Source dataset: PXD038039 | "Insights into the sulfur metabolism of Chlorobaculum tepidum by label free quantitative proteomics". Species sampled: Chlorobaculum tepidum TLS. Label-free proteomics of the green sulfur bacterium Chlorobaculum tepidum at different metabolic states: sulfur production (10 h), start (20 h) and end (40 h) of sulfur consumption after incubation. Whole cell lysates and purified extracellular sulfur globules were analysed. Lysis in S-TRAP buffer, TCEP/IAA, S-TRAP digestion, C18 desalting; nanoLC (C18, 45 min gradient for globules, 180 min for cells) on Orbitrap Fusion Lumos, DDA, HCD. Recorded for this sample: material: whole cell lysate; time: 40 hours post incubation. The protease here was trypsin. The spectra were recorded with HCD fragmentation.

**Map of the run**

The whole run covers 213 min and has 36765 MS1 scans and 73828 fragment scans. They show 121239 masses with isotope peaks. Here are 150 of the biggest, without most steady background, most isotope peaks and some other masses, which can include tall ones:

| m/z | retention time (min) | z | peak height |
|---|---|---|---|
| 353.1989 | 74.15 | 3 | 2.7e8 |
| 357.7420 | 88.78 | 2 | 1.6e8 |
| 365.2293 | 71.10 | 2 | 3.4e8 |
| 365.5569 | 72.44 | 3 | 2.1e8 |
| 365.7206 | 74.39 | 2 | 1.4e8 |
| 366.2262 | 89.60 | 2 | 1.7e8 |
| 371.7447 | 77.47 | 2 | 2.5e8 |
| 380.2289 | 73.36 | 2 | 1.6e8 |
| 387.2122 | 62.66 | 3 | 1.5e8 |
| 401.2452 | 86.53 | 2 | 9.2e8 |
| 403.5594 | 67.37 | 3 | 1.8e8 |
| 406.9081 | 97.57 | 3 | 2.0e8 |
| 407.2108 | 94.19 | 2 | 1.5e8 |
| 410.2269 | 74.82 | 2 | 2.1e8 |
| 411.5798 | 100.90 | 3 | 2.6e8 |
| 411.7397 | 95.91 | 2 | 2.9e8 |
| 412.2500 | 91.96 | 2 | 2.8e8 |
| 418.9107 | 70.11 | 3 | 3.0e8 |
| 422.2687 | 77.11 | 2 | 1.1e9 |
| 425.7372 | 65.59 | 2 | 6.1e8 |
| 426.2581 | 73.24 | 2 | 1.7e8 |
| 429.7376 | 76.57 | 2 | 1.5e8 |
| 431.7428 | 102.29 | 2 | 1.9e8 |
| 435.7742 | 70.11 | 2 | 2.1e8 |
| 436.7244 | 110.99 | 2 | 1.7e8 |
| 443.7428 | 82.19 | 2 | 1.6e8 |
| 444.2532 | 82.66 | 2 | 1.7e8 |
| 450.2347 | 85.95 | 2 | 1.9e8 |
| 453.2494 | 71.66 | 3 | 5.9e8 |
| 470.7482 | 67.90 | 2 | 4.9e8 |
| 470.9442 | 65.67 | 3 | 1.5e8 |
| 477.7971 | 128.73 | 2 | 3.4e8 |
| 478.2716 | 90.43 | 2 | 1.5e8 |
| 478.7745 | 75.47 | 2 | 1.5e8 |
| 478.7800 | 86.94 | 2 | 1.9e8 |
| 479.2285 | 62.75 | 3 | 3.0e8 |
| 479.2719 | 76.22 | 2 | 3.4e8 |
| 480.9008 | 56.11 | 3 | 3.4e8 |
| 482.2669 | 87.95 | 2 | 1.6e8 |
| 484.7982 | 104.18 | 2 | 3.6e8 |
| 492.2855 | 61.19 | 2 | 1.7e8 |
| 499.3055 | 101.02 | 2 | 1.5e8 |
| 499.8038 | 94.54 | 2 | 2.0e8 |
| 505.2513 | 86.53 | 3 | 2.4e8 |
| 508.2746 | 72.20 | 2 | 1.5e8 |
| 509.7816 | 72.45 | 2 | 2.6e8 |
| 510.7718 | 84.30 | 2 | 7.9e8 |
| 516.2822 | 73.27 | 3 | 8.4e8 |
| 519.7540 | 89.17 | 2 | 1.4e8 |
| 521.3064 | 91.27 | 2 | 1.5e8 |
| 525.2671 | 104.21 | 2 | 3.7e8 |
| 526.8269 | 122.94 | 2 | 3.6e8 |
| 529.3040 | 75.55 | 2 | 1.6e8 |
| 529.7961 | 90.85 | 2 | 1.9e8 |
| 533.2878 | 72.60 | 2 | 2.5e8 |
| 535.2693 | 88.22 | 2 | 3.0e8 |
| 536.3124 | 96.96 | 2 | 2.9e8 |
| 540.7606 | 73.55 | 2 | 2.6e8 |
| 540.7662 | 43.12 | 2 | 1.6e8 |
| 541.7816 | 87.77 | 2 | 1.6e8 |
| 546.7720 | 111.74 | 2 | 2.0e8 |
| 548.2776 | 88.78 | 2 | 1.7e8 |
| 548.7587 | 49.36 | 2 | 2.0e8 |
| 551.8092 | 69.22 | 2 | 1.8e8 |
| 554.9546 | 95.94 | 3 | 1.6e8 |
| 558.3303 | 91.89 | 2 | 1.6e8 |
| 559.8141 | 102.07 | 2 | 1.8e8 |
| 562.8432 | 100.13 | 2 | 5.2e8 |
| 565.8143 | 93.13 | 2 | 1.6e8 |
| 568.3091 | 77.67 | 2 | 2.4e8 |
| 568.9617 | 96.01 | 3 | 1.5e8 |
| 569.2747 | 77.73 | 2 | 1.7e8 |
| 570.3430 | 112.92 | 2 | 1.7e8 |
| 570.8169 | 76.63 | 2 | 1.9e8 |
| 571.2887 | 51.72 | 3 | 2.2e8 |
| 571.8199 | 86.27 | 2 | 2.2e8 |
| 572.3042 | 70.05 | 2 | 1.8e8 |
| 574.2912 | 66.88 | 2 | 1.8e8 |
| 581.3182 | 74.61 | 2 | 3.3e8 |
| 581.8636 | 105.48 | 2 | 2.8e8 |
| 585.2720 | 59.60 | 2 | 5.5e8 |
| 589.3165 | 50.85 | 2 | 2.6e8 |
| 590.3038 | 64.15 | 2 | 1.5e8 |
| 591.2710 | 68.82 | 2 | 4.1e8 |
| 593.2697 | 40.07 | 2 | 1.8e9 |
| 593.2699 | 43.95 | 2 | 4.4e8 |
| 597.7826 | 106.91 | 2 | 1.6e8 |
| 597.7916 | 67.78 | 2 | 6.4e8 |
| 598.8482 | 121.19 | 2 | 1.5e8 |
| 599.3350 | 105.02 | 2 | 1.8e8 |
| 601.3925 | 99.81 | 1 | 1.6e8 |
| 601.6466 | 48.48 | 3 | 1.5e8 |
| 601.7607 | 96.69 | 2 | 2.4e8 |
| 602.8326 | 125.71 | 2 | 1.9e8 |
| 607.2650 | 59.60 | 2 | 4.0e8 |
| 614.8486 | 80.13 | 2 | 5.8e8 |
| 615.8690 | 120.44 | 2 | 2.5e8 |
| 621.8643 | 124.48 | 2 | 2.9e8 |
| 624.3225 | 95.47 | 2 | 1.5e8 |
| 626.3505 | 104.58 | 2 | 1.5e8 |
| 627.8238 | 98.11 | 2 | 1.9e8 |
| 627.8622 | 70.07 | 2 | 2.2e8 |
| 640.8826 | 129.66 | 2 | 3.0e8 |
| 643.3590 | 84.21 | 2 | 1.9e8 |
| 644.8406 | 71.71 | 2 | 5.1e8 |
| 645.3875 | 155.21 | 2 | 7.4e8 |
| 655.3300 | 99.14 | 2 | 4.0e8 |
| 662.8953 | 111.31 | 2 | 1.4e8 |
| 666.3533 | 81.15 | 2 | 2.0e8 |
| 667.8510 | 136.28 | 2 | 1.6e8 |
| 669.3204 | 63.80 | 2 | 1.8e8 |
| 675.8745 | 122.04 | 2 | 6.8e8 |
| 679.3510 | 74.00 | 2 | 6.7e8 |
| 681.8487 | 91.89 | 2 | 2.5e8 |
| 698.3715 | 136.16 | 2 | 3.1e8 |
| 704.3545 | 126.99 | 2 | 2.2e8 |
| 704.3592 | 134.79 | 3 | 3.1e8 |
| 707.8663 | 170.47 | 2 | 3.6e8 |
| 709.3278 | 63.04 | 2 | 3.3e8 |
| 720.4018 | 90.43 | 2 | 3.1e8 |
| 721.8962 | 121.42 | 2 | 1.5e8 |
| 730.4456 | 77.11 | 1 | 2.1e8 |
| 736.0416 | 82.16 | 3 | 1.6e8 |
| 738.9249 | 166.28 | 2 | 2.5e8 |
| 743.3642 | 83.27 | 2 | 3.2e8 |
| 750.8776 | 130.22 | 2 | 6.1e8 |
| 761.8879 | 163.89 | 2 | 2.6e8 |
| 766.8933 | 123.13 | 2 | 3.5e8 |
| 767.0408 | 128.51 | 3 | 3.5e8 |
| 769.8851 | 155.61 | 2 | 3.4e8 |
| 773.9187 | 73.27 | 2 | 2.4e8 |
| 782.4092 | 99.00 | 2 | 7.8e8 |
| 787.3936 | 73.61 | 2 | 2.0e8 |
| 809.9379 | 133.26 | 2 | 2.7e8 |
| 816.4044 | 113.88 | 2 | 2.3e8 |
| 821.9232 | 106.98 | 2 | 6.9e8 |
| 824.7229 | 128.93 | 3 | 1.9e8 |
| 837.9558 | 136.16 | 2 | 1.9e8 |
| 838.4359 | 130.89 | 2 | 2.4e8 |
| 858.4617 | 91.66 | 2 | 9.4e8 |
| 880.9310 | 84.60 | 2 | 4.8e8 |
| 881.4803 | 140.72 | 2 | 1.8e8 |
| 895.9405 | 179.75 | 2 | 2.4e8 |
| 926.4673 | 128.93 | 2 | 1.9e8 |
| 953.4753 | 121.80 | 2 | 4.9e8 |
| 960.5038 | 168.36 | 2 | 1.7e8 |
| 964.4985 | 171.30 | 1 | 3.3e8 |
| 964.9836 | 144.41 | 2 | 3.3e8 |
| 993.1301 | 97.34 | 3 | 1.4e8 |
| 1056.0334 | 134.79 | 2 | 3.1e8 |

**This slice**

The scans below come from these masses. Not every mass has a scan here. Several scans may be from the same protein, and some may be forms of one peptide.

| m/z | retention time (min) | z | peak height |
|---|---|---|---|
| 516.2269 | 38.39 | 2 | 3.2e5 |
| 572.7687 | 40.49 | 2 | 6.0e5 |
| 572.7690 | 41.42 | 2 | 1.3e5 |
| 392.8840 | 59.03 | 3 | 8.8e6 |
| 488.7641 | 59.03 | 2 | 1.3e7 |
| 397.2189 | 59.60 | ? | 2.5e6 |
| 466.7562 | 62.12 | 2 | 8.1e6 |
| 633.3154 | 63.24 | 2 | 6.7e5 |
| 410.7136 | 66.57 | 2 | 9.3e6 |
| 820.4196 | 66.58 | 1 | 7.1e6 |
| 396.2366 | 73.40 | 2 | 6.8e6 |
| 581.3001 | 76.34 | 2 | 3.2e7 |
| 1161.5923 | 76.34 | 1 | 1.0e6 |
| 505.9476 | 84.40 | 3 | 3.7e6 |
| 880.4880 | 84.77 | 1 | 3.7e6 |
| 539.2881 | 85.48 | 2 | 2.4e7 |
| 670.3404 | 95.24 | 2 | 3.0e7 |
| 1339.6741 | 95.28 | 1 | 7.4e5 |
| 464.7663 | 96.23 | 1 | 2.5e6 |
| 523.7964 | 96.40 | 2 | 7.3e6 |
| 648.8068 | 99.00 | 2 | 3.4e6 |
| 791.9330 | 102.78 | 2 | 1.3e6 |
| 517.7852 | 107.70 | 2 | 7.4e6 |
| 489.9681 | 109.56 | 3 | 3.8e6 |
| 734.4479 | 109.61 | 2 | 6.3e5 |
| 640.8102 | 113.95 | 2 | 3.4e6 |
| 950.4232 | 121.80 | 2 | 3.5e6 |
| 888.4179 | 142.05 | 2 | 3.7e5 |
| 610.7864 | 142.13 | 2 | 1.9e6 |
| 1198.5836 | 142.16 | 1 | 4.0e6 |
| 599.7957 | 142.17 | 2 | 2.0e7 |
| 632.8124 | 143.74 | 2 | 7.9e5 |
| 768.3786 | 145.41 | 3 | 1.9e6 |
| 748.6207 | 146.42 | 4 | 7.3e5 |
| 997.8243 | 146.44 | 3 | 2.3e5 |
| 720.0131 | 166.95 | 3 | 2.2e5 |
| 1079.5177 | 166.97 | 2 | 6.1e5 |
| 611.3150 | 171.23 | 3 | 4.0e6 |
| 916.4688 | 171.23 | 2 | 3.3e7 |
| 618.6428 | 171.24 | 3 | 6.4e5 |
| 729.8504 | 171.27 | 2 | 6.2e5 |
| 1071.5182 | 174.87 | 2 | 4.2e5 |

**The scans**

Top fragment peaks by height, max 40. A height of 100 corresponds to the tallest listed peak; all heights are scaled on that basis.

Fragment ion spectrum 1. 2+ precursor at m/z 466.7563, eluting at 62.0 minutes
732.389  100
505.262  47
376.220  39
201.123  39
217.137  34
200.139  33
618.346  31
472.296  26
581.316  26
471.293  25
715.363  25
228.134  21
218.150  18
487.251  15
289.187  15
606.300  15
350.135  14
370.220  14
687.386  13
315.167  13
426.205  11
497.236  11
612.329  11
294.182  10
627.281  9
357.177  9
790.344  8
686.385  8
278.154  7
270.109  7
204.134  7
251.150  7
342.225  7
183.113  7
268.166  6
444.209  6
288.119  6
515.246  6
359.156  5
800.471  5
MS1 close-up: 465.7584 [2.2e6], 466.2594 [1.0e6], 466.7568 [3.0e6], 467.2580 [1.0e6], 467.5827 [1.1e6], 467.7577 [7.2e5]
Possible sequences:
* SLNIESAAK, probability 0.99
From: Transcriptional regulator (CT1571, Q8KC55)
Marked peaks: 732.39 -> y7 | 505.26 -> y5 | 376.22 -> y4 | 201.12 -> b2 | 200.14 -> y2-H2O | 618.35 -> y6 | 715.36 -> b7 | 228.13 -> internal LN | 218.15 -> y2 | 487.25 -> y5-H2O | 289.19 -> y3 | 315.17 -> b3 | 357.18 -> internal NIE | 270.11 -> internal ESA-H2O | 183.11 -> b2-H2O | 444.21 -> internal NIES | 288.12 -> internal ESA | 359.16 -> internal ESAA

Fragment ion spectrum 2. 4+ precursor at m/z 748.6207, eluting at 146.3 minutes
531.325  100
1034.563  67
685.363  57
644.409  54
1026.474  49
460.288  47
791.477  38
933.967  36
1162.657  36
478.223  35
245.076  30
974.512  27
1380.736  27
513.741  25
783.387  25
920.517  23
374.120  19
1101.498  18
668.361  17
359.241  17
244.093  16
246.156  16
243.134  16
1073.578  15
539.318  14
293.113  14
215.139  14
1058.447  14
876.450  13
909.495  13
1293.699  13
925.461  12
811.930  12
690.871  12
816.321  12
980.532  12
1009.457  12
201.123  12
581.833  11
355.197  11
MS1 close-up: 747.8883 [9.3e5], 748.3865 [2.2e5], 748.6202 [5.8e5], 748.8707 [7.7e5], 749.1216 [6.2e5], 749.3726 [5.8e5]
Possible sequences:
* APEKLEDQDVDEEISMKNEFLATIAR, probability 0.99
From: Transcriptional regulator (CT1571, Q8KC55)
Marked peaks: 531.33 -> y5 | 1034.56 -> y9 | 644.41 -> y6 | 1026.47 -> b9 | 460.29 -> y4 | 791.48 -> y7 | 933.97 -> y16^2+ | 1162.66 -> y10 | 245.08 -> internal ED | 1380.74 -> y12 | 513.74 -> b9^2+ | 783.39 -> b7 | 920.52 -> y8 | 374.12 -> internal DEE | 668.36 -> b6 | 359.24 -> y3 | 244.09 -> internal DQ | 246.16 -> y2 | 243.13 -> internal LE | 539.32 -> b5 | 215.14 -> internal TI | 876.45 -> y15^2+ | 1293.70 -> y11 | 925.46 -> y16-NH3^2+ | 811.93 -> y14^2+ | 690.87 -> y12^2+ | 1009.46 -> b9-NH3 | 201.12 -> internal IS | 581.83 -> y10^2+ | 355.20 -> internal PEK
Probably co-isolated: QAM(+15.99)ENPEIEIVGINDLTDVK [z=3] - 816.32 -> b7 | 974.51 -> y9 | 1058.45 -> b9 | 1073.58 -> y10

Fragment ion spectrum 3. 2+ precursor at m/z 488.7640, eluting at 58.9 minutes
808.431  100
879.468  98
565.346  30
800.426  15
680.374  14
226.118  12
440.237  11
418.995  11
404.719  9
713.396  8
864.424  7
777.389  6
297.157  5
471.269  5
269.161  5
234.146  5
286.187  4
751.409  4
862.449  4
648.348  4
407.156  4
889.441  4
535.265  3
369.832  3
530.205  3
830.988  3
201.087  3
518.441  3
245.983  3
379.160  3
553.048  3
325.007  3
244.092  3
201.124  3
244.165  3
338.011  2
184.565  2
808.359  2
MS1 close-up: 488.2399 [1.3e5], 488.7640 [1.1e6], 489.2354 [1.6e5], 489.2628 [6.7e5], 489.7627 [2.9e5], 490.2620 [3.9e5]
Possible sequences:
* PAGADYVKR, probability 0.99
From: Transcriptional regulator (CT1571, Q8KC55)
Marked peaks: 808.43 -> y7 | 879.47 -> y8 | 565.35 -> y4 | 680.37 -> y5 | 226.12 -> b3 | 440.24 -> y8^2+ | 404.72 -> y7^2+ | 297.16 -> b4 | 269.16 -> a4 | 286.19 -> y2-NH3 | 751.41 -> y6 | 862.45 -> y8-NH3 | 407.16 -> internal GADY | 244.09 -> internal GAD

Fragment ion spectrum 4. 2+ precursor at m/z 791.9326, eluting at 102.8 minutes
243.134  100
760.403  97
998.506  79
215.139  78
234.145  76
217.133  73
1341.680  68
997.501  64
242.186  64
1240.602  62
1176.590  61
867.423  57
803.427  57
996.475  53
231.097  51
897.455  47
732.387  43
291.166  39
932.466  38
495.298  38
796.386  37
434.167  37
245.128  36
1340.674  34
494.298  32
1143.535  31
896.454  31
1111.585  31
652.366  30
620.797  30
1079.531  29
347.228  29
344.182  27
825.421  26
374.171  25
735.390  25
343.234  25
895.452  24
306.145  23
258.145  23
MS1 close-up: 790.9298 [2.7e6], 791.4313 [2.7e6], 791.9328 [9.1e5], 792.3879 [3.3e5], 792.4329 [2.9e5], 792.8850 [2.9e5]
Possible sequences:
* LKTELTAGDSAFLSK picked at isotope +2, probability 0.99
From: Transcriptional regulator (CT1571, Q8KC55)
Marked peaks: 998.51 -> b10-H2O | 234.15 -> y2 | 242.19 -> b2 | 897.46 -> y9 2nd isotope | 494.30 -> y4 | 896.45 -> y9 isotope | 652.37 -> y6 | 347.23 -> y3 | 343.23 -> b3 | 895.45 -> y9

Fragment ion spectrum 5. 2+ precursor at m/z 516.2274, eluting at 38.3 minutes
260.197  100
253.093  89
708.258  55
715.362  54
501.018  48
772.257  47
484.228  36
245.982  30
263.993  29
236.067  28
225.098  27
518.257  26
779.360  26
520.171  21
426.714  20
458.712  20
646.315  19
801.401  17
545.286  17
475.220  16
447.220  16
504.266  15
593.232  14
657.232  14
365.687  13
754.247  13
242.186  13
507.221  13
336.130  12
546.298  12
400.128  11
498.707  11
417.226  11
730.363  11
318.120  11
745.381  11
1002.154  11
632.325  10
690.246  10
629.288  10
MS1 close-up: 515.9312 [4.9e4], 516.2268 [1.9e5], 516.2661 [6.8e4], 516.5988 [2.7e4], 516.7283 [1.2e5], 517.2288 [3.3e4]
Possible sequences:
* DHM(+15.99)QEDLK, probability 0.99
From: Transcriptional regulator (CT1571, Q8KC55)
Marked peaks: 260.20 -> y2 | 253.09 -> b2 | 708.26 -> b6-CH4SO | 715.36 -> y6-CH4SO | 772.26 -> b6 | 484.23 -> prec-CH4SO^2+ | 225.10 -> a2 | 779.36 -> y6 | 520.17 -> internal M(+15.99)QED | 426.71 -> y7-CH4SO^2+ | 458.71 -> y7^2+ | 504.27 -> y4 | 593.23 -> b5-CH4SO | 657.23 -> b5 | 754.25 -> b6-H2O | 242.19 -> y2-H2O | 507.22 -> prec-H2O^2+ | 336.13 -> b3-CH4SO | 400.13 -> b3 | 632.33 -> y5

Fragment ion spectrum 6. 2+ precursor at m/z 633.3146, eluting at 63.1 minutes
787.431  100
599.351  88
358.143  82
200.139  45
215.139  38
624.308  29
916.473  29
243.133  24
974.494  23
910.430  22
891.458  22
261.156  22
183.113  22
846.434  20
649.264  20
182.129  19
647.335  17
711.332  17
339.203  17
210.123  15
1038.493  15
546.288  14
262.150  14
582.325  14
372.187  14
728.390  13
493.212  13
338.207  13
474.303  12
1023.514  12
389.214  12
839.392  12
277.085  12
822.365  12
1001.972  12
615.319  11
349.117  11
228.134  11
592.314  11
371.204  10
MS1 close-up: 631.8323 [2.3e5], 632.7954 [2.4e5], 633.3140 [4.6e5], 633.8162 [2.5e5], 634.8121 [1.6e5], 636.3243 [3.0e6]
Possible sequences:
* QVM(+15.99)YEPLQNK, probability 0.99
From: CARDB domain-containing protein (CT0686, Q8KEK2)
Marked peaks: 599.35 -> y5 | 358.14 -> b3-NH3 | 200.14 -> a2 | 624.31 -> prec-H2O^2+ | 974.49 -> y8-CH4SO | 891.46 -> y7 | 261.16 -> y2 | 649.26 -> b5-H2O | 339.20 -> internal PLQ | 210.12 -> b2-H2O | 1038.49 -> y8 | 582.33 -> y5-NH3 | 372.19 -> y3-NH3 | 728.39 -> y6 | 389.21 -> y3 | 228.13 -> b2 | 371.20 -> y3-H2O

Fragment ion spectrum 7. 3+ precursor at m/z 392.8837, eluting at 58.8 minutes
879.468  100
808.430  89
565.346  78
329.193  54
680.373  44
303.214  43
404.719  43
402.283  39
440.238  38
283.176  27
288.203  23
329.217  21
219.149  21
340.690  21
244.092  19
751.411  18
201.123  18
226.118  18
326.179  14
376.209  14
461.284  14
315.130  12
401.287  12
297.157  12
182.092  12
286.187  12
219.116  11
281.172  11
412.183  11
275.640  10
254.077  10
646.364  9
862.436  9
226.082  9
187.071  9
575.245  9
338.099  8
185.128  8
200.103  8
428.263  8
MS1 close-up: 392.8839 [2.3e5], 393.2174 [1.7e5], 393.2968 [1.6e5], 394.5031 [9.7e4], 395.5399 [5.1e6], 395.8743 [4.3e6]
Against scan 3, this peptide measures about 200.12 Da heavier. The two peak together, so the shorter may have broken off the longer in the ion source. Shared peaks include that scan's y4, y5, y6, y7, y7^2+, y8 and y8^2+.
Possible sequences:
* SIPAGADYVKR, probability 0.99
From: Transcriptional regulator (CT1571, Q8KC55)
Marked peaks: 879.47 -> y8 | 808.43 -> y7 | 565.35 -> y4 | 680.37 -> y5 | 303.21 -> y2 | 404.72 -> y7^2+ | 402.28 -> y3 | 440.24 -> y8^2+ | 283.18 -> y4^2+ | 340.69 -> y5^2+ | 244.09 -> internal GAD | 751.41 -> y6 | 201.12 -> b2 | 226.12 -> internal PAG | 326.18 -> y9^3+ | 376.21 -> y6^2+ | 315.13 -> internal AGAD | 297.16 -> internal PAGA | 286.19 -> y2-NH3 | 412.18 -> internal PAGAD | 862.44 -> y8-NH3 | 187.07 -> internal AD | 575.25 -> internal PAGADY | 200.10 -> internal AGA

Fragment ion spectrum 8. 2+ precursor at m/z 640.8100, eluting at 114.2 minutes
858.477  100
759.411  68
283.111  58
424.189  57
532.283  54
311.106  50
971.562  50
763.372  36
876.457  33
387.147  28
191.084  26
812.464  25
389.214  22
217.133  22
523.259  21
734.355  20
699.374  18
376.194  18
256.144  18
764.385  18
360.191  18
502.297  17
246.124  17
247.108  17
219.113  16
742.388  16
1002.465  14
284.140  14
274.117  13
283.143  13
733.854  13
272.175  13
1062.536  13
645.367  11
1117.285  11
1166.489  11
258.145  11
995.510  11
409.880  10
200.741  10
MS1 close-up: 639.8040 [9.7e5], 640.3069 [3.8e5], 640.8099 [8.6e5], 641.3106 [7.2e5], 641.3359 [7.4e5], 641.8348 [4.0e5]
Possible sequences:
* MSWLNM(+15.99)LNQK, probability 0.99
From: Transcriptional regulator (CT1571, Q8KC55)
Marked peaks: 763.37 -> y6 | 876.46 -> y7 | 387.15 -> b3-H2O | 191.08 -> a2 | 812.46 -> y7-CH4SO | 389.21 -> y3 | 523.26 -> y8-NH3^2+ | 699.37 -> y6-CH4SO | 502.30 -> y4 | 1062.54 -> y8 | 258.15 -> y2-NH3
Probably co-isolated: M(+15.99)YLVNLGVSGGR [z=2] - 311.11 -> b2 | 376.19 -> y4 | 424.19 -> b3 | 532.28 -> y6 | 645.37 -> y7 | 759.41 -> y8 | 858.48 -> y9 | 971.56 -> y10

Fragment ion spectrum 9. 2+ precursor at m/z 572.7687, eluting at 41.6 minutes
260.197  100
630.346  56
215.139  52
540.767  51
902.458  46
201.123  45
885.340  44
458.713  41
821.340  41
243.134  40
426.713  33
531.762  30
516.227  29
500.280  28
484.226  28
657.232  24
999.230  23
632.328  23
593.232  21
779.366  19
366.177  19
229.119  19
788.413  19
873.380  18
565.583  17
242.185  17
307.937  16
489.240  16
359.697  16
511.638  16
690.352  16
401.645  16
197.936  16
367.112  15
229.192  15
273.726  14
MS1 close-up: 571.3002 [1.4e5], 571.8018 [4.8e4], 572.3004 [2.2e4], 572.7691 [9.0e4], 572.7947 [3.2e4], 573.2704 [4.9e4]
Against scan 5, the neutral mass is about 113.08 Da heavier. Shared peaks include scan 5's y2, y5, y6 and y7^2+. Shifted by that mass: scan 5's b2 to 366.18 (b3 here), b6 to 885.34 (b7 here).
Possible sequences:
* IDHM(+15.99)QEDLK, probability 0.99
From: Transcriptional regulator (CT1571, Q8KC55)
Marked peaks: 260.20 -> y2 | 540.77 -> prec-CH4SO^2+ | 201.12 -> a2 | 885.34 -> b7 | 458.71 -> y7^2+ | 821.34 -> b7-CH4SO | 426.71 -> y7-CH4SO^2+ | 516.23 -> y8^2+ | 484.23 -> y8-CH4SO^2+ | 632.33 -> y5 | 779.37 -> y6 | 366.18 -> b3 | 229.12 -> b2 | 242.19 -> y2-H2O

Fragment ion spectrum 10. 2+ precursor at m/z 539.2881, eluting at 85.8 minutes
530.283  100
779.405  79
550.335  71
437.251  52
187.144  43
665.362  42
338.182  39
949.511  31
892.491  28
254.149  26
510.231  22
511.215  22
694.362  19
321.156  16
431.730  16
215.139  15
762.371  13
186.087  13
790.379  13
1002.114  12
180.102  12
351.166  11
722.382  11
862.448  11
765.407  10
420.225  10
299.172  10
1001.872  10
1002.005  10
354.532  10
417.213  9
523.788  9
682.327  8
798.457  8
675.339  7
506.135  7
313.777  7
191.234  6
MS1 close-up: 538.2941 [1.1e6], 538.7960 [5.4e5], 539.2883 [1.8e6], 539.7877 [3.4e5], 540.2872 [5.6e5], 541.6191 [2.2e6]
Possible sequences:
* QGINDIVYR, probability 0.99
From: Transcriptional regulator (CT1571, Q8KC55)
Marked peaks: 530.28 -> prec-H2O^2+ | 779.41 -> y6 | 550.34 -> y4 | 437.25 -> y3 | 665.36 -> y5 | 338.18 -> y2 | 949.51 -> y8 | 892.49 -> y7 | 510.23 -> b5-H2O | 511.22 -> b5-NH3 | 321.16 -> y2-NH3 | 186.09 -> b2 | 722.38 -> b7-H2O | 420.23 -> y3-NH3 | 299.17 -> b3

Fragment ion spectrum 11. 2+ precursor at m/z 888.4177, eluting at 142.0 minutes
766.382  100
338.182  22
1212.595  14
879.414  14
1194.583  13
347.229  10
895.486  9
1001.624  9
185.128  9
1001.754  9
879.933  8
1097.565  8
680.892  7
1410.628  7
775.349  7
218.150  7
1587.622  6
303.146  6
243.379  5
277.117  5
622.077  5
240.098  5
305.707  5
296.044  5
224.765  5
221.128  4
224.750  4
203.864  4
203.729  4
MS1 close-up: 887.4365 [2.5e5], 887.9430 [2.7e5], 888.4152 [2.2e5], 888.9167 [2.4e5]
Possible sequences:
* EDYRDAMTTLLEYR, probability 0.90
From: Transcriptional regulator (CT1571, Q8KC55)
Marked peaks: 766.38 -> y12^2+ | 338.18 -> y2 | 1212.60 -> y10 | 879.41 -> prec-H2O^2+ | 1194.58 -> y10-H2O | 895.49 -> y7 | 1097.57 -> y9

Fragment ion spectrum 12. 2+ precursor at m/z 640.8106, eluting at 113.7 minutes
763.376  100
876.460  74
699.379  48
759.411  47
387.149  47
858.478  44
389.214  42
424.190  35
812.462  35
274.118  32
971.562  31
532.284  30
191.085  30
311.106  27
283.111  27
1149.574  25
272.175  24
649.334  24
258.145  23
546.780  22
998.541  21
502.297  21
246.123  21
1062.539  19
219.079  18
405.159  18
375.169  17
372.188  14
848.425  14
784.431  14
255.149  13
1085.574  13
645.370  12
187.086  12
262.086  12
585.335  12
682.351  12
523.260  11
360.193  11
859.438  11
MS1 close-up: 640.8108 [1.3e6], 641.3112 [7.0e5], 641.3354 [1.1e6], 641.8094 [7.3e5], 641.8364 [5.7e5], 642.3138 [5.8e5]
The same precursor as scan 8. The peaks in common include scan 8's y3, y4, y6, y7 and y8.
Possible sequences:
* MSWLNM(+15.99)LNQK, probability 0.99
From: Transcriptional regulator (CT1571, Q8KC55)
Marked peaks: 763.38 -> y6 | 876.46 -> y7 | 699.38 -> y6-CH4SO | 387.15 -> b3-H2O | 389.21 -> y3 | 812.46 -> y7-CH4SO | 274.12 -> internal SW | 191.09 -> a2 | 1149.57 -> y9 | 649.33 -> y5 | 258.15 -> y2-NH3 | 998.54 -> y8-CH4SO | 502.30 -> y4 | 246.12 -> internal SW-CO | 1062.54 -> y8 | 219.08 -> b2 | 405.16 -> b3 | 375.17 -> internal LNM(+15.99) | 372.19 -> y3-NH3 | 1085.57 -> y9-CH4SO | 262.09 -> internal NM(+15.99) | 585.34 -> y5-CH4SO | 523.26 -> y8-NH3^2+ | 859.44 -> y7-NH3
Probably co-isolated: M(+15.99)YLVNLGVSGGR [z=2] - 311.11 -> b2 | 424.19 -> b3 | 532.28 -> y6 | 645.37 -> y7 | 759.41 -> y8 | 858.48 -> y9 | 971.56 -> y10

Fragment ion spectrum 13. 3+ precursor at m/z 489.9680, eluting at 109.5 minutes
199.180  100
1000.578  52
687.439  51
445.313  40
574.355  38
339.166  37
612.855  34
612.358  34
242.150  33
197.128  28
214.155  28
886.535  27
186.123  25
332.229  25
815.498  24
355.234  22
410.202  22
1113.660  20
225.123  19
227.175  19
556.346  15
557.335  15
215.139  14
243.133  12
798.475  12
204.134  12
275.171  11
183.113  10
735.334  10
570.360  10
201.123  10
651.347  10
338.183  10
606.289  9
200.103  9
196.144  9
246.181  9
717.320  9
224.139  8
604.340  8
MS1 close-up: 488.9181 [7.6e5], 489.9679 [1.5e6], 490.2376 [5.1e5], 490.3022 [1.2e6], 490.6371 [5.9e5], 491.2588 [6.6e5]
Possible sequences:
* IIQLNAQIELGKK, probability 0.98
From: Transcriptional regulator (CT1571, Q8KC55)
Marked peaks: 199.18 -> a2 | 1000.58 -> y9 | 687.44 -> y6 | 445.31 -> y4 | 574.36 -> y5 | 612.86 -> y11-NH3^2+ | 612.36 -> y11-H2O^2+ | 242.15 -> internal IQ | 214.16 -> internal IQ-CO | 886.54 -> y8 | 186.12 -> internal GK | 332.23 -> y3 | 815.50 -> y7 | 355.23 -> b3 | 1113.66 -> y10 | 225.12 -> internal IE-H2O | 227.18 -> b2 | 556.35 -> y5-H2O | 557.34 -> y10^2+ | 215.14 -> internal IE-CO | 243.13 -> internal IE | 798.48 -> y7-NH3 | 200.10 -> internal AQ

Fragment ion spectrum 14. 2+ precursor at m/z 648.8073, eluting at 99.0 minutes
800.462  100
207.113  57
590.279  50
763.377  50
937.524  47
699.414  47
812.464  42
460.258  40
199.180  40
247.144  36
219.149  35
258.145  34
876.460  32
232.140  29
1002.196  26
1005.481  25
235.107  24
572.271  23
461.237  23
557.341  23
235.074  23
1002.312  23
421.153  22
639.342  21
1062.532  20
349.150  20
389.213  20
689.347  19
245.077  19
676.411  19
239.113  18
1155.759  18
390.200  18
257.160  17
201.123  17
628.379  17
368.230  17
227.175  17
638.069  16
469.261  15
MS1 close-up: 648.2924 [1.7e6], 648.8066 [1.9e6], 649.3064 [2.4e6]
Against scan 12, this peptide measures about 15.99 Da heavier. The peaks in common include that scan's y3, y6, y7 and y8. Moved by the same mass: scan 12's b2 to 235.07, b3 to 421.15.
Possible sequences:
* M(+15.99)SWLNM(+15.99)LNQK, probability 0.90
From: Transcriptional regulator (CT1571, Q8KC55)
Marked peaks: 763.38 -> y6 | 812.46 -> y7-CH4SO | 258.15 -> y2-NH3 | 876.46 -> y7 | 235.07 -> b2 | 421.15 -> b3 | 1062.53 -> y8 | 389.21 -> y3 | 257.16 -> y2-H2O

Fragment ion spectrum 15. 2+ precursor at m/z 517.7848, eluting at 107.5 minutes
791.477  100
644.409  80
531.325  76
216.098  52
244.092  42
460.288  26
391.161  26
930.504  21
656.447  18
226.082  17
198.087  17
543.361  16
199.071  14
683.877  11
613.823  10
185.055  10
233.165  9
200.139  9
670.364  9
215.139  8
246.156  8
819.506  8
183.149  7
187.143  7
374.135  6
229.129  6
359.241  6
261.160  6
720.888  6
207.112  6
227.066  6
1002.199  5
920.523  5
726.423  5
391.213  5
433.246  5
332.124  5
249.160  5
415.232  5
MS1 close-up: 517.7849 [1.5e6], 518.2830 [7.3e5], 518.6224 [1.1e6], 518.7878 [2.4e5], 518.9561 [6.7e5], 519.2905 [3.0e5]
Against scan 2, the neutral mass is about 1956.90 Da lighter. Recurring here: that scan's y2, y3, y4, y5, y6, y7 and y8.
Possible sequences:
* NEFLATIAR, probability 0.99
From: Transcriptional regulator (CT1571, Q8KC55)
Marked peaks: 791.48 -> y7 | 644.41 -> y6 | 531.33 -> y5 | 216.10 -> a2 | 244.09 -> b2 | 460.29 -> y4 | 391.16 -> b3 | 226.08 -> b2-H2O | 233.17 -> internal FL-CO | 215.14 -> internal TI | 246.16 -> y2 | 187.14 -> internal TI-CO | 374.14 -> b3-NH3 | 229.13 -> y2-NH3 | 359.24 -> y3 | 261.16 -> internal FL | 227.07 -> b2-NH3 | 920.52 -> y8 | 433.25 -> internal FLAT

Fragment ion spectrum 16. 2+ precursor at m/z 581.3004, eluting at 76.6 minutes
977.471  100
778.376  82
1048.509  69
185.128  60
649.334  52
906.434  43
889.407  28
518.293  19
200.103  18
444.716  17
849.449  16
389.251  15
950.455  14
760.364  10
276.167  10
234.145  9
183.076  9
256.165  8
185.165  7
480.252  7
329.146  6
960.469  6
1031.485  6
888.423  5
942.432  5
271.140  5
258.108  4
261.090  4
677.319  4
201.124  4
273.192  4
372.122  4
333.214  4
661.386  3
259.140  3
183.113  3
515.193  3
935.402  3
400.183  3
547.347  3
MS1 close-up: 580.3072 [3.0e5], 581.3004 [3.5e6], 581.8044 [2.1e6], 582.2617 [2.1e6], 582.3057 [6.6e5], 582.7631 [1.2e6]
Possible sequences:
* IAAQEMELTR, probability 0.99
From: Transcriptional regulator (CT1571, Q8KC55)
Marked peaks: 977.47 -> y8 | 778.38 -> y6 | 1048.51 -> y9 | 185.13 -> b2 | 649.33 -> y5 | 906.43 -> y7 | 889.41 -> y7-NH3 | 518.29 -> y4 | 200.10 -> internal AQ | 444.72 -> y7-H2O^2+ | 389.25 -> y3 | 760.36 -> y6-H2O | 276.17 -> y2 | 256.17 -> b3 | 329.15 -> internal AQE | 1031.49 -> y9-NH3 | 888.42 -> y7-H2O | 271.14 -> internal AAQ | 258.11 -> internal QE | 261.09 -> internal EM | 259.14 -> y2-NH3 | 400.18 -> internal AAQE
Probably co-isolated: IAQGMNTLVSK [z=2] - 234.15 -> y2 | 333.21 -> y3 | 547.35 -> y5 | 661.39 -> y6 | 849.45 -> y8

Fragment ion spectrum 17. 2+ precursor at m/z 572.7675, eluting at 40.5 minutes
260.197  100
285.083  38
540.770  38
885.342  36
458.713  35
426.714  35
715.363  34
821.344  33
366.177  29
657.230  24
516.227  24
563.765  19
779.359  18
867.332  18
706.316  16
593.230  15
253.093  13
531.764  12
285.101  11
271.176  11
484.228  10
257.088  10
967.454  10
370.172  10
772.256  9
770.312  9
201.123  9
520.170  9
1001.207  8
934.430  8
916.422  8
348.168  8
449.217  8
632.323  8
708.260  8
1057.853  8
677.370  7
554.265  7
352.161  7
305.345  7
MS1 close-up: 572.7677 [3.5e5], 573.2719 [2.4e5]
The same precursor as scan 9. The peaks in common include scan 9's b3, b7, y2, y5, y6, y7^2+ and y8^2+.
Possible sequences:
* IDHM(+15.99)QEDLK, probability 0.99
From: Transcriptional regulator (CT1571, Q8KC55)
Marked peaks: 260.20 -> y2 | 540.77 -> prec-CH4SO^2+ | 885.34 -> b7 | 458.71 -> y7^2+ | 426.71 -> y7-CH4SO^2+ | 715.36 -> y6-CH4SO | 821.34 -> b7-CH4SO | 366.18 -> b3 | 516.23 -> y8^2+ | 563.77 -> prec-H2O^2+ | 779.36 -> y6 | 867.33 -> b7-H2O | 706.32 -> b6-CH4SO | 253.09 -> internal DH | 285.10 -> internal HM(+15.99) | 484.23 -> y8-CH4SO^2+ | 770.31 -> b6 | 201.12 -> a2 | 520.17 -> internal M(+15.99)QED | 934.43 -> b8-CH4SO | 916.42 -> y7 | 348.17 -> b3-H2O | 449.22 -> b4-CH4SO | 632.32 -> y5

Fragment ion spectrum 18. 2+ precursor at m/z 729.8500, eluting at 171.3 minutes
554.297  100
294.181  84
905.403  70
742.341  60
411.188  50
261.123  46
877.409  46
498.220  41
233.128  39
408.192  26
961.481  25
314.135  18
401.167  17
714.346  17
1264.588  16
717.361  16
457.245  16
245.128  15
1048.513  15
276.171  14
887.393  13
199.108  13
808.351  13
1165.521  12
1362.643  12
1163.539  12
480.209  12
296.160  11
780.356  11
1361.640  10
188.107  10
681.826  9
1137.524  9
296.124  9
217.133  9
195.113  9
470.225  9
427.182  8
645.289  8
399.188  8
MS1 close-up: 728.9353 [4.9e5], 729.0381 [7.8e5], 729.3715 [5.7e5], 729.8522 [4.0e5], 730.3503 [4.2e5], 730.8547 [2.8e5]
Possible sequences:
* PPTDSPFYPYFK, probability 0.99
From: Transcriptional regulator (CT1571, Q8KC55)
Marked peaks: 554.30 -> y4 | 294.18 -> y2 | 905.40 -> b8 | 742.34 -> b7 | 411.19 -> b4 | 261.12 -> internal YP | 877.41 -> a8 | 498.22 -> b5 | 233.13 -> internal YP-CO | 408.19 -> internal PFY | 961.48 -> y7 | 314.14 -> internal PTD | 401.17 -> internal PTDS | 714.35 -> a7 | 1264.59 -> y10 | 717.36 -> y5 | 457.25 -> y3 | 245.13 -> internal PF | 1048.51 -> y8 | 276.17 -> y2-H2O | 887.39 -> b8-H2O | 199.11 -> internal PT | 1165.52 -> b10 | 1362.64 -> y11 isotope | 1163.54 -> y9 | 480.21 -> b5-H2O | 296.16 -> b3 | 1361.64 -> y11 | 1137.52 -> a10 | 296.12 -> internal PTD-H2O | 217.13 -> internal PF-CO | 195.11 -> b2 | 470.23 -> a5 | 645.29 -> internal PTDSPF

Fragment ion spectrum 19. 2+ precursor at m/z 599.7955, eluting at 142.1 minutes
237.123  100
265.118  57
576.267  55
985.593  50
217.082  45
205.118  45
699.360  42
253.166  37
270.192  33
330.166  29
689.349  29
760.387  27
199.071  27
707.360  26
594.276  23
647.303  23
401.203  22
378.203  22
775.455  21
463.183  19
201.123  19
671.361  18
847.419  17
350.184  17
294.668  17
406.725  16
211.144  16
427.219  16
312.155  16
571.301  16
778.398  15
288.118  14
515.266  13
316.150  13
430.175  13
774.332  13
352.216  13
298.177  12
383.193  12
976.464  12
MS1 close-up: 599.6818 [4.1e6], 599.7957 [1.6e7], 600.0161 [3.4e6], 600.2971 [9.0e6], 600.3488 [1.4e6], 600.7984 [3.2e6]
Possible sequences:
* TYLSELASEVS, probability 0.99
From: Transcriptional regulator (CT1571, Q8KC55)
Marked peaks: 237.12 -> a2 | 265.12 -> b2 | 576.27 -> b5-H2O | 217.08 -> internal SE | 205.12 -> y2 | 330.17 -> internal LSE | 689.35 -> b6-H2O | 760.39 -> b7-H2O | 199.07 -> internal SE-H2O | 707.36 -> b6 | 594.28 -> b5 | 401.20 -> internal SELA | 378.20 -> b3 | 201.12 -> internal LS | 847.42 -> b8-H2O | 312.16 -> internal LSE-H2O | 778.40 -> b7 | 288.12 -> internal ASE | 316.15 -> y3-H2O | 976.46 -> b9-H2O

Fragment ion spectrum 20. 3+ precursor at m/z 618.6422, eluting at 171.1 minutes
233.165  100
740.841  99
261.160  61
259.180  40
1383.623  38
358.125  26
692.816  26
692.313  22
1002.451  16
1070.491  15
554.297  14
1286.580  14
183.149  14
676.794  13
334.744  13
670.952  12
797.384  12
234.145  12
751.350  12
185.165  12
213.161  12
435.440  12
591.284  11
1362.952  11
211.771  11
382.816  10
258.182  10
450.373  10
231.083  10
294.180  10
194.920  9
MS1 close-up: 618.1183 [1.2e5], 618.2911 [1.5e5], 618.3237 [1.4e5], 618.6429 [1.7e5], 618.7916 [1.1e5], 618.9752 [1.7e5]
Possible sequences:
* IFLPPTDSPFYPYFK and a sodium ion in place of a proton (+21.982 Da), position not fixed by the fragments, probability 0.40
From: Transcriptional regulator (CT1571, Q8KC55), if the peptide is right
Marked peaks: 233.17 -> a2 | 740.84 -> y12^2+ | 261.16 -> b2 | 1383.62 -> y11 | 692.82 -> y11^2+ isotope | 692.31 -> y11^2+ | 554.30 -> y4 | 1286.58 -> y10 | 797.38 -> y13^2+ | 294.18 -> y2

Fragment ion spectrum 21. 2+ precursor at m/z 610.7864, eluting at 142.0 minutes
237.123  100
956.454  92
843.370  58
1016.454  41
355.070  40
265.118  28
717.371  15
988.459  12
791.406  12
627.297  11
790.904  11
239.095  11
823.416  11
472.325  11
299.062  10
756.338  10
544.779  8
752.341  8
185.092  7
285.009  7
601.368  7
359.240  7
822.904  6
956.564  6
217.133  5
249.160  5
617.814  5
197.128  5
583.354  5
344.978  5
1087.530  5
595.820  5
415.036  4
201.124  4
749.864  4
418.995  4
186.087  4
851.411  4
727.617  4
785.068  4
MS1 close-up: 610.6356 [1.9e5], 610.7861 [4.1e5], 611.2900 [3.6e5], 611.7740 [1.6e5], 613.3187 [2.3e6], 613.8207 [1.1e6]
Possible sequences:
* TYLSELASEVS + a sodium ion in place of a proton (+21.982 Da) (site open), probability 0.90
From: Transcriptional regulator (CT1571, Q8KC55)
Marked peaks: 237.12 -> a2 | 956.45 -> y9 | 843.37 -> y8 | 1016.45 -> b9 | 265.12 -> b2 | 988.46 -> a9 | 627.30 -> y6 | 756.34 -> y7 | 201.12 -> internal LS

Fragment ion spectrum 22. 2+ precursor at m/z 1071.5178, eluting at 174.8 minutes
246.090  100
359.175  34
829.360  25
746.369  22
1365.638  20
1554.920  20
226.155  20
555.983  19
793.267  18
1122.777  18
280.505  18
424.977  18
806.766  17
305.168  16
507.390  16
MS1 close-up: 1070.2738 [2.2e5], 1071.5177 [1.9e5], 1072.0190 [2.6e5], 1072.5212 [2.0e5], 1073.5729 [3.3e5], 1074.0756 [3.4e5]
Possible sequences:
* MNLFTGITGFQWDEGNLAK, probability 0.60
From: BrnT family toxin (CT0821, Q8KE69), if the peptide is right
Marked peaks: 246.09 -> b2 | 359.18 -> b3 | 746.37 -> y7 | 1365.64 -> y12

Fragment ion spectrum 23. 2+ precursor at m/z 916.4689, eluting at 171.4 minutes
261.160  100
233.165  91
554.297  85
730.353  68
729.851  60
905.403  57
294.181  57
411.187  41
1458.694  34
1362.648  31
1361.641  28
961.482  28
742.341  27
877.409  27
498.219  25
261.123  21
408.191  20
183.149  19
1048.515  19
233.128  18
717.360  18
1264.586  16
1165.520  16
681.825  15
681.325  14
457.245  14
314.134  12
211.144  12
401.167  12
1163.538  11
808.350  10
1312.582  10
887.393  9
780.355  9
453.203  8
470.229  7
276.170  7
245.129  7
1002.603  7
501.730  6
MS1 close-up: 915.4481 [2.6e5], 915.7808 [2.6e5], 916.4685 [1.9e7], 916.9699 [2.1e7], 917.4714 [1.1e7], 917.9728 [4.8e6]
Relative to scan 18, this peptide measures about 373.24 Da heavier. Recurring here: that scan's y3, y4, y5, y7, y8, y9, y10 and y11.
Possible sequences:
* IFLPPTDSPFYPYFK, probability 0.99
From: Transcriptional regulator (CT1571, Q8KC55)
Marked peaks: 261.16 -> b2 | 233.17 -> a2 | 554.30 -> y4 | 730.35 -> y12^2+ isotope | 729.85 -> y12^2+ | 294.18 -> y2 | 411.19 -> internal PPTD | 1458.69 -> y12 | 1362.65 -> y11 isotope | 1361.64 -> y11 | 961.48 -> y7 | 498.22 -> internal PPTDS | 261.12 -> internal YP | 408.19 -> internal PFY | 183.15 -> internal LP-CO | 1048.52 -> y8 | 233.13 -> internal YP-CO | 717.36 -> y5 | 1264.59 -> y10 | 681.83 -> y11^2+ isotope | 681.33 -> y11^2+ | 457.25 -> y3 | 314.13 -> internal PTD | 211.14 -> internal LP | 401.17 -> internal PTDS | 1163.54 -> y9 | 276.17 -> y2-H2O | 245.13 -> internal PF

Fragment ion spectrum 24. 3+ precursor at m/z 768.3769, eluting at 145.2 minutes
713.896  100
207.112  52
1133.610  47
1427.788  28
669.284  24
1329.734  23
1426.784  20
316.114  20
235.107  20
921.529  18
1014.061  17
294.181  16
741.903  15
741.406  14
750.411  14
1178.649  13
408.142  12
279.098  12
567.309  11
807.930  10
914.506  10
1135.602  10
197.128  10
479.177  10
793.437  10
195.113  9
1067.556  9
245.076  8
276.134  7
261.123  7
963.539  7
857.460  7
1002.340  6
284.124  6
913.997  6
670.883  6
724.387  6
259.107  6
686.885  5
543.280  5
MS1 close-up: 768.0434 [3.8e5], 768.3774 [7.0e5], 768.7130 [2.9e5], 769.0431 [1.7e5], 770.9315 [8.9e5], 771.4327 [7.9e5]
Possible sequences: no reliable match
Part of the spectrum fits: AYYDEAYPPVPDKATLFWR [z=3] - 235.11 -> b2 | 793.44 -> y6 | 921.53 -> y7 | 1133.61 -> y9 | 1329.73 -> y11 | 1426.78 -> y12

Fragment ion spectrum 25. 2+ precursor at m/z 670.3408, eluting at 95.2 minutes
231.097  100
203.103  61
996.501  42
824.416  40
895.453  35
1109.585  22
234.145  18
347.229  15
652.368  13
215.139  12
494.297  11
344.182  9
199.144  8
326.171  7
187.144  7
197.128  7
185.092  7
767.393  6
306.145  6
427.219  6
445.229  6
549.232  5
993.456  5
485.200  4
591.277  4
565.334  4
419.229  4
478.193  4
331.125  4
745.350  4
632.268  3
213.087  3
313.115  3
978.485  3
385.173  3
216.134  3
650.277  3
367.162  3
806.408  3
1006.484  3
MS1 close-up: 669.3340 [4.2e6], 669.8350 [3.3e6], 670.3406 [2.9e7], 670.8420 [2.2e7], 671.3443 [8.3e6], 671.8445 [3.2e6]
Possible sequences:
* TELTAGDSAFLSK, probability 0.99
From: Transcriptional regulator (CT1571, Q8KC55)
Marked peaks: 231.10 -> b2 | 203.10 -> a2 | 996.50 -> y10 | 824.42 -> y8 | 895.45 -> y9 | 1109.59 -> y11 | 234.15 -> y2 | 347.23 -> y3 | 652.37 -> y6 | 215.14 -> internal LT | 494.30 -> y4 | 344.18 -> b3 | 326.17 -> b3-H2O | 187.14 -> internal LT-CO | 197.13 -> internal LT-H2O | 767.39 -> y7 | 306.15 -> internal SAF | 427.22 -> b4-H2O | 445.23 -> b4 | 993.46 -> b10 | 565.33 -> y5 | 419.23 -> internal SAFL | 331.13 -> internal AGDS | 213.09 -> b2-H2O | 978.49 -> y10-H2O | 216.13 -> y2-H2O | 806.41 -> y8-H2O

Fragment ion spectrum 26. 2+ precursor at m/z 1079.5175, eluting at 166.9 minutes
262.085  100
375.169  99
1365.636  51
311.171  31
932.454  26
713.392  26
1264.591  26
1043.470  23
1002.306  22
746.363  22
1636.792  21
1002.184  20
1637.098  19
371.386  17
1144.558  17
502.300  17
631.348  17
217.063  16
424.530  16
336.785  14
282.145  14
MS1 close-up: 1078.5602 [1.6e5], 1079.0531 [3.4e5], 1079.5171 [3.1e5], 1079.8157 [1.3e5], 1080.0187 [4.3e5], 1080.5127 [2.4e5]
Possible sequences:
* M(+15.99)NLFTGITGFQWDEGNLAK, probability 0.99
From: BrnT family toxin (CT0821, Q8KE69)
Marked peaks: 262.09 -> b2 | 375.17 -> b3 | 1365.64 -> y12 | 311.17 -> b3-CH4SO | 932.45 -> y8 | 1264.59 -> y11 | 1043.47 -> y9-NH3 | 746.36 -> y7 | 1636.79 -> y15 | 502.30 -> y5 | 631.35 -> y6

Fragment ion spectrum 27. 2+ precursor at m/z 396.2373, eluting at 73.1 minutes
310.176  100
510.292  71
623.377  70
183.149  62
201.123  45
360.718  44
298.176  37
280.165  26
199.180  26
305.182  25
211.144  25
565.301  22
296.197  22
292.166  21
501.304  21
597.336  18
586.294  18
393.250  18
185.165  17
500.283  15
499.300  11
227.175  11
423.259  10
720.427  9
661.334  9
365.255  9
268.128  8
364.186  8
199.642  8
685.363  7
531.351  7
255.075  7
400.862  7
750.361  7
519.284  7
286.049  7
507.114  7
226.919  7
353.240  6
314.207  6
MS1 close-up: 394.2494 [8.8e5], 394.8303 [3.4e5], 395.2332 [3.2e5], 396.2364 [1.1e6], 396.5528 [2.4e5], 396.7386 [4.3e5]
Possible sequences:
* APLSIYK, probability 0.99
From: CARDB domain-containing protein (CT0686, Q8KEK2)
Marked peaks: 310.18 -> y2 | 510.29 -> y4 | 623.38 -> y5 | 360.72 -> y6^2+ | 298.18 -> internal PLS | 280.17 -> internal PLS-H2O | 296.20 -> internal LSI-H2O | 292.17 -> y2-H2O | 423.26 -> y3 | 720.43 -> y6 | 364.19 -> internal SIY | 314.21 -> internal LSI

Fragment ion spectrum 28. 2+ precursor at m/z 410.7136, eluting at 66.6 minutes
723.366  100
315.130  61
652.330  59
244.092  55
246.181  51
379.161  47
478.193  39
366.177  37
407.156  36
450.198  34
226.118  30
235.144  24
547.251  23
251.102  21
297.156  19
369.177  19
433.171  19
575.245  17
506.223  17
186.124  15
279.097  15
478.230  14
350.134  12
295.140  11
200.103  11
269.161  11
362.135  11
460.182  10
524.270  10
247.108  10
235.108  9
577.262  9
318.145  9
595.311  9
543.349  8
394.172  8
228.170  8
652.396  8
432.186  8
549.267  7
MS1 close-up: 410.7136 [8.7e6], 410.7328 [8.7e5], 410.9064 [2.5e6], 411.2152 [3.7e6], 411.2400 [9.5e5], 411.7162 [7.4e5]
Relative to scan 3, the neutral mass is about 156.10 Da lighter. The peaks in common include that scan's b3 and b4. Shifted by that mass: scan 3's y5 to 524.27 (y4 here), y6 to 595.31 (y5 here), y7 to 652.33 (y6 here), y8 to 723.37 (y7 here).
Possible sequences:
* PAGADYVK, probability 0.99
From: Transcriptional regulator (CT1571, Q8KC55)
Marked peaks: 723.37 -> y7 | 315.13 -> internal AGAD | 652.33 -> y6 | 244.09 -> internal GAD | 246.18 -> y2 | 407.16 -> internal GADY | 226.12 -> b3 | 547.25 -> a6 | 297.16 -> b4 | 575.25 -> b6 | 350.13 -> internal ADY | 200.10 -> internal AGA | 269.16 -> a4 | 524.27 -> y4 | 595.31 -> y5 | 394.17 -> b5-H2O | 228.17 -> y2-H2O

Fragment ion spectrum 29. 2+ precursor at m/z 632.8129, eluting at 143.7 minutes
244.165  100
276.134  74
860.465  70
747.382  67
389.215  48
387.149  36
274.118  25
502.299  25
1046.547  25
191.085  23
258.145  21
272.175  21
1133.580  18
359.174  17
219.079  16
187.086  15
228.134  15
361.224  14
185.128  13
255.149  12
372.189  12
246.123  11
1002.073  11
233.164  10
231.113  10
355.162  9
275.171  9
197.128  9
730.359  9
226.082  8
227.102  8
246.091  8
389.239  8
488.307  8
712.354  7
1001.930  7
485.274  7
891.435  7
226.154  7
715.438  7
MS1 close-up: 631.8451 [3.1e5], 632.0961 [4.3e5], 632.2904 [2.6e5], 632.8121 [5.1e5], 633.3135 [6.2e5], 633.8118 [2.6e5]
Compared with scan 8, this peptide measures about 15.99 Da lighter. Shared peaks include scan 8's y3 and y4. Shifted by that mass: that scan's y6 to 747.38, y7 to 860.47, y8 to 1046.55.
Possible sequences:
* MSWLNMLNQK, probability 0.99
From: Transcriptional regulator (CT1571, Q8KC55)
Marked peaks: 860.47 -> y7 | 747.38 -> y6 | 389.22 -> y3 | 387.15 -> b3-H2O | 274.12 -> internal SW | 502.30 -> y4 | 1046.55 -> y8 | 191.09 -> a2 | 258.15 -> y2-NH3 | 1133.58 -> y9 | 359.17 -> internal LNM | 219.08 -> b2 | 228.13 -> internal LN | 372.19 -> y3-NH3 | 246.12 -> internal SW-CO | 275.17 -> y2 | 730.36 -> y6-NH3 | 246.09 -> internal NM | 485.27 -> y4-NH3

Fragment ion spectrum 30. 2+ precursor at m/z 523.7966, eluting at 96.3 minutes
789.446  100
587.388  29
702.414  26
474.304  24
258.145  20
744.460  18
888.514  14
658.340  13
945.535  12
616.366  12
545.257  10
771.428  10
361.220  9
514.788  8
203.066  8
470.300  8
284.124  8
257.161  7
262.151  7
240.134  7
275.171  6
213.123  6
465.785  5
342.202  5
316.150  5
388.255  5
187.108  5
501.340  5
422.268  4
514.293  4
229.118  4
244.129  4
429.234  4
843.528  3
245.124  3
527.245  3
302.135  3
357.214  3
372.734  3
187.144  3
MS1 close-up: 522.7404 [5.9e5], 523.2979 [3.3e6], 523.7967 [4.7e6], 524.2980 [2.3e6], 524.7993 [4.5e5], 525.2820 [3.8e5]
Possible sequences:
* TGVSDILVSR, probability 0.99
From: CARDB domain-containing protein (CT0686, Q8KEK2)
Marked peaks: 789.45 -> y7 | 587.39 -> y5 | 702.41 -> y6 | 474.30 -> y4 | 258.15 -> b3 | 888.51 -> y8 | 945.54 -> y9 | 771.43 -> y7-H2O | 361.22 -> y3 | 514.79 -> prec-H2O^2+ | 203.07 -> internal SD | 284.12 -> internal VSD-H2O | 262.15 -> y2 | 240.13 -> b3-H2O | 342.20 -> internal DIL | 316.15 -> internal SDI | 187.11 -> internal VS | 229.12 -> internal DI | 244.13 -> internal GVS | 429.23 -> internal SDIL | 245.12 -> y2-NH3 | 302.14 -> internal VSD

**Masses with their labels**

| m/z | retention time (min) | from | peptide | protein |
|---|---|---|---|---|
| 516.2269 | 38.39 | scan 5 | DHM(+15.99)QEDLK | Transcriptional regulator (Q8KC55) |
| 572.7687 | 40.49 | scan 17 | IDHM(+15.99)QEDLK | Transcriptional regulator (Q8KC55) |
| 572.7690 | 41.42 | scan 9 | IDHM(+15.99)QEDLK | Transcriptional regulator (Q8KC55) |
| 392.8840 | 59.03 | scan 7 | SIPAGADYVKR | Transcriptional regulator (Q8KC55) |
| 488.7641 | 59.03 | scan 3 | PAGADYVKR | Transcriptional regulator (Q8KC55) |
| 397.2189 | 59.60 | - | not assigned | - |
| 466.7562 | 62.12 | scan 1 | SLNIESAAK | Transcriptional regulator (Q8KC55) |
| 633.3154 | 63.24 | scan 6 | QVM(+15.99)YEPLQNK | CARDB domain-containing protein (Q8KEK2) |
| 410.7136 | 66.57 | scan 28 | PAGADYVK | Transcriptional regulator (Q8KC55) |
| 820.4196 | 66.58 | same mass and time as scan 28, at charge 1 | PAGADYVK | Transcriptional regulator (Q8KC55) |
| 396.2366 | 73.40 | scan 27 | APLSIYK | CARDB domain-containing protein (Q8KEK2) |
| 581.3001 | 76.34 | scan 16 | IAAQEMELTR | Transcriptional regulator (Q8KC55) |
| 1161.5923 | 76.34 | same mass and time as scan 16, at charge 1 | IAAQEMELTR | Transcriptional regulator (Q8KC55) |
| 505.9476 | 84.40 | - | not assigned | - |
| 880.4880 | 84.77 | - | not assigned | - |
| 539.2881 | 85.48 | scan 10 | QGINDIVYR | Transcriptional regulator (Q8KC55) |
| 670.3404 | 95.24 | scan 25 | TELTAGDSAFLSK | Transcriptional regulator (Q8KC55) |
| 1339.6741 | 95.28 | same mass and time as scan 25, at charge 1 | TELTAGDSAFLSK | Transcriptional regulator (Q8KC55) |
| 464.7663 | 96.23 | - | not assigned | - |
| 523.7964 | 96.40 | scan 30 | TGVSDILVSR | CARDB domain-containing protein (Q8KEK2) |
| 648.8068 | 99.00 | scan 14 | M(+15.99)SWLNM(+15.99)LNQK | Transcriptional regulator (Q8KC55) |
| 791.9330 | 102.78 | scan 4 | LKTELTAGDSAFLSK picked at isotope +2 | Transcriptional regulator (Q8KC55) |
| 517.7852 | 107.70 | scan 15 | NEFLATIAR | Transcriptional regulator (Q8KC55) |
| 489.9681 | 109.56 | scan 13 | IIQLNAQIELGKK | Transcriptional regulator (Q8KC55) |
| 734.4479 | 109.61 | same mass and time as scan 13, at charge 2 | IIQLNAQIELGKK | Transcriptional regulator (Q8KC55) |
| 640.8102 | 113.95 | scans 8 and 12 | MSWLNM(+15.99)LNQK | Transcriptional regulator (Q8KC55) |
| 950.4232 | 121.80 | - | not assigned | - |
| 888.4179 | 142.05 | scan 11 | EDYRDAMTTLLEYR | Transcriptional regulator (Q8KC55) |
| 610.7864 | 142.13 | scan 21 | TYLSELASEVS with a sodium ion in place of a proton (+21.982 Da) (unlocalised) | Transcriptional regulator (Q8KC55) |
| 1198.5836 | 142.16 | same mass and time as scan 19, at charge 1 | TYLSELASEVS | Transcriptional regulator (Q8KC55) |
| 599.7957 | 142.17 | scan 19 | TYLSELASEVS | Transcriptional regulator (Q8KC55) |
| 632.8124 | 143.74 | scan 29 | MSWLNMLNQK | Transcriptional regulator (Q8KC55) |
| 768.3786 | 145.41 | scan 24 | not assigned | - |
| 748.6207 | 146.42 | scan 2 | APEKLEDQDVDEEISMKNEFLATIAR | Transcriptional regulator (Q8KC55) |
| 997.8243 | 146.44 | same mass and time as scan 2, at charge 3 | APEKLEDQDVDEEISMKNEFLATIAR | Transcriptional regulator (Q8KC55) |
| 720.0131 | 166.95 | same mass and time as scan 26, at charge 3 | M(+15.99)NLFTGITGFQWDEGNLAK | BrnT family toxin (Q8KE69) |
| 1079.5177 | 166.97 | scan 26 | M(+15.99)NLFTGITGFQWDEGNLAK | BrnT family toxin (Q8KE69) |
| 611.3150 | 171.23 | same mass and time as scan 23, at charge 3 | IFLPPTDSPFYPYFK | Transcriptional regulator (Q8KC55) |
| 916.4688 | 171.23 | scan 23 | IFLPPTDSPFYPYFK | Transcriptional regulator (Q8KC55) |
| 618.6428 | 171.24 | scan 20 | IFLPPTDSPFYPYFK, carrying a sodium ion in place of a proton (+21.982 Da) at an undetermined site (only a guess) | Transcriptional regulator (Q8KC55), if the peptide is right |
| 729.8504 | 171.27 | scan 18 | PPTDSPFYPYFK | Transcriptional regulator (Q8KC55) |
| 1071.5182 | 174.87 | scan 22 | MNLFTGITGFQWDEGNLAK (uncertain) | BrnT family toxin (Q8KE69), if the peptide is right |

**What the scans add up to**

- Scans 1, 2, 3, 4, 5, 7, 8, 9, 10, 11, 12, 13, 14, 15, 16, 17, 18, 19, 21, 23, 25, 28 and 29: 18 peptides of Transcriptional regulator (CT1571, Q8KC55). These scans cover residues 23-33, 94-102, 140-153, 157-207, 209-217, 242-254, 270-279, 300-308, 328-342 and 402-412 of its 412 residues. Scan 20 may belong here too.
- Scans 6, 27 and 30: 3 peptides of CARDB domain-containing protein (CT0686, Q8KEK2). These scans cover residues 28-44 and 105-114 of its 188 residues.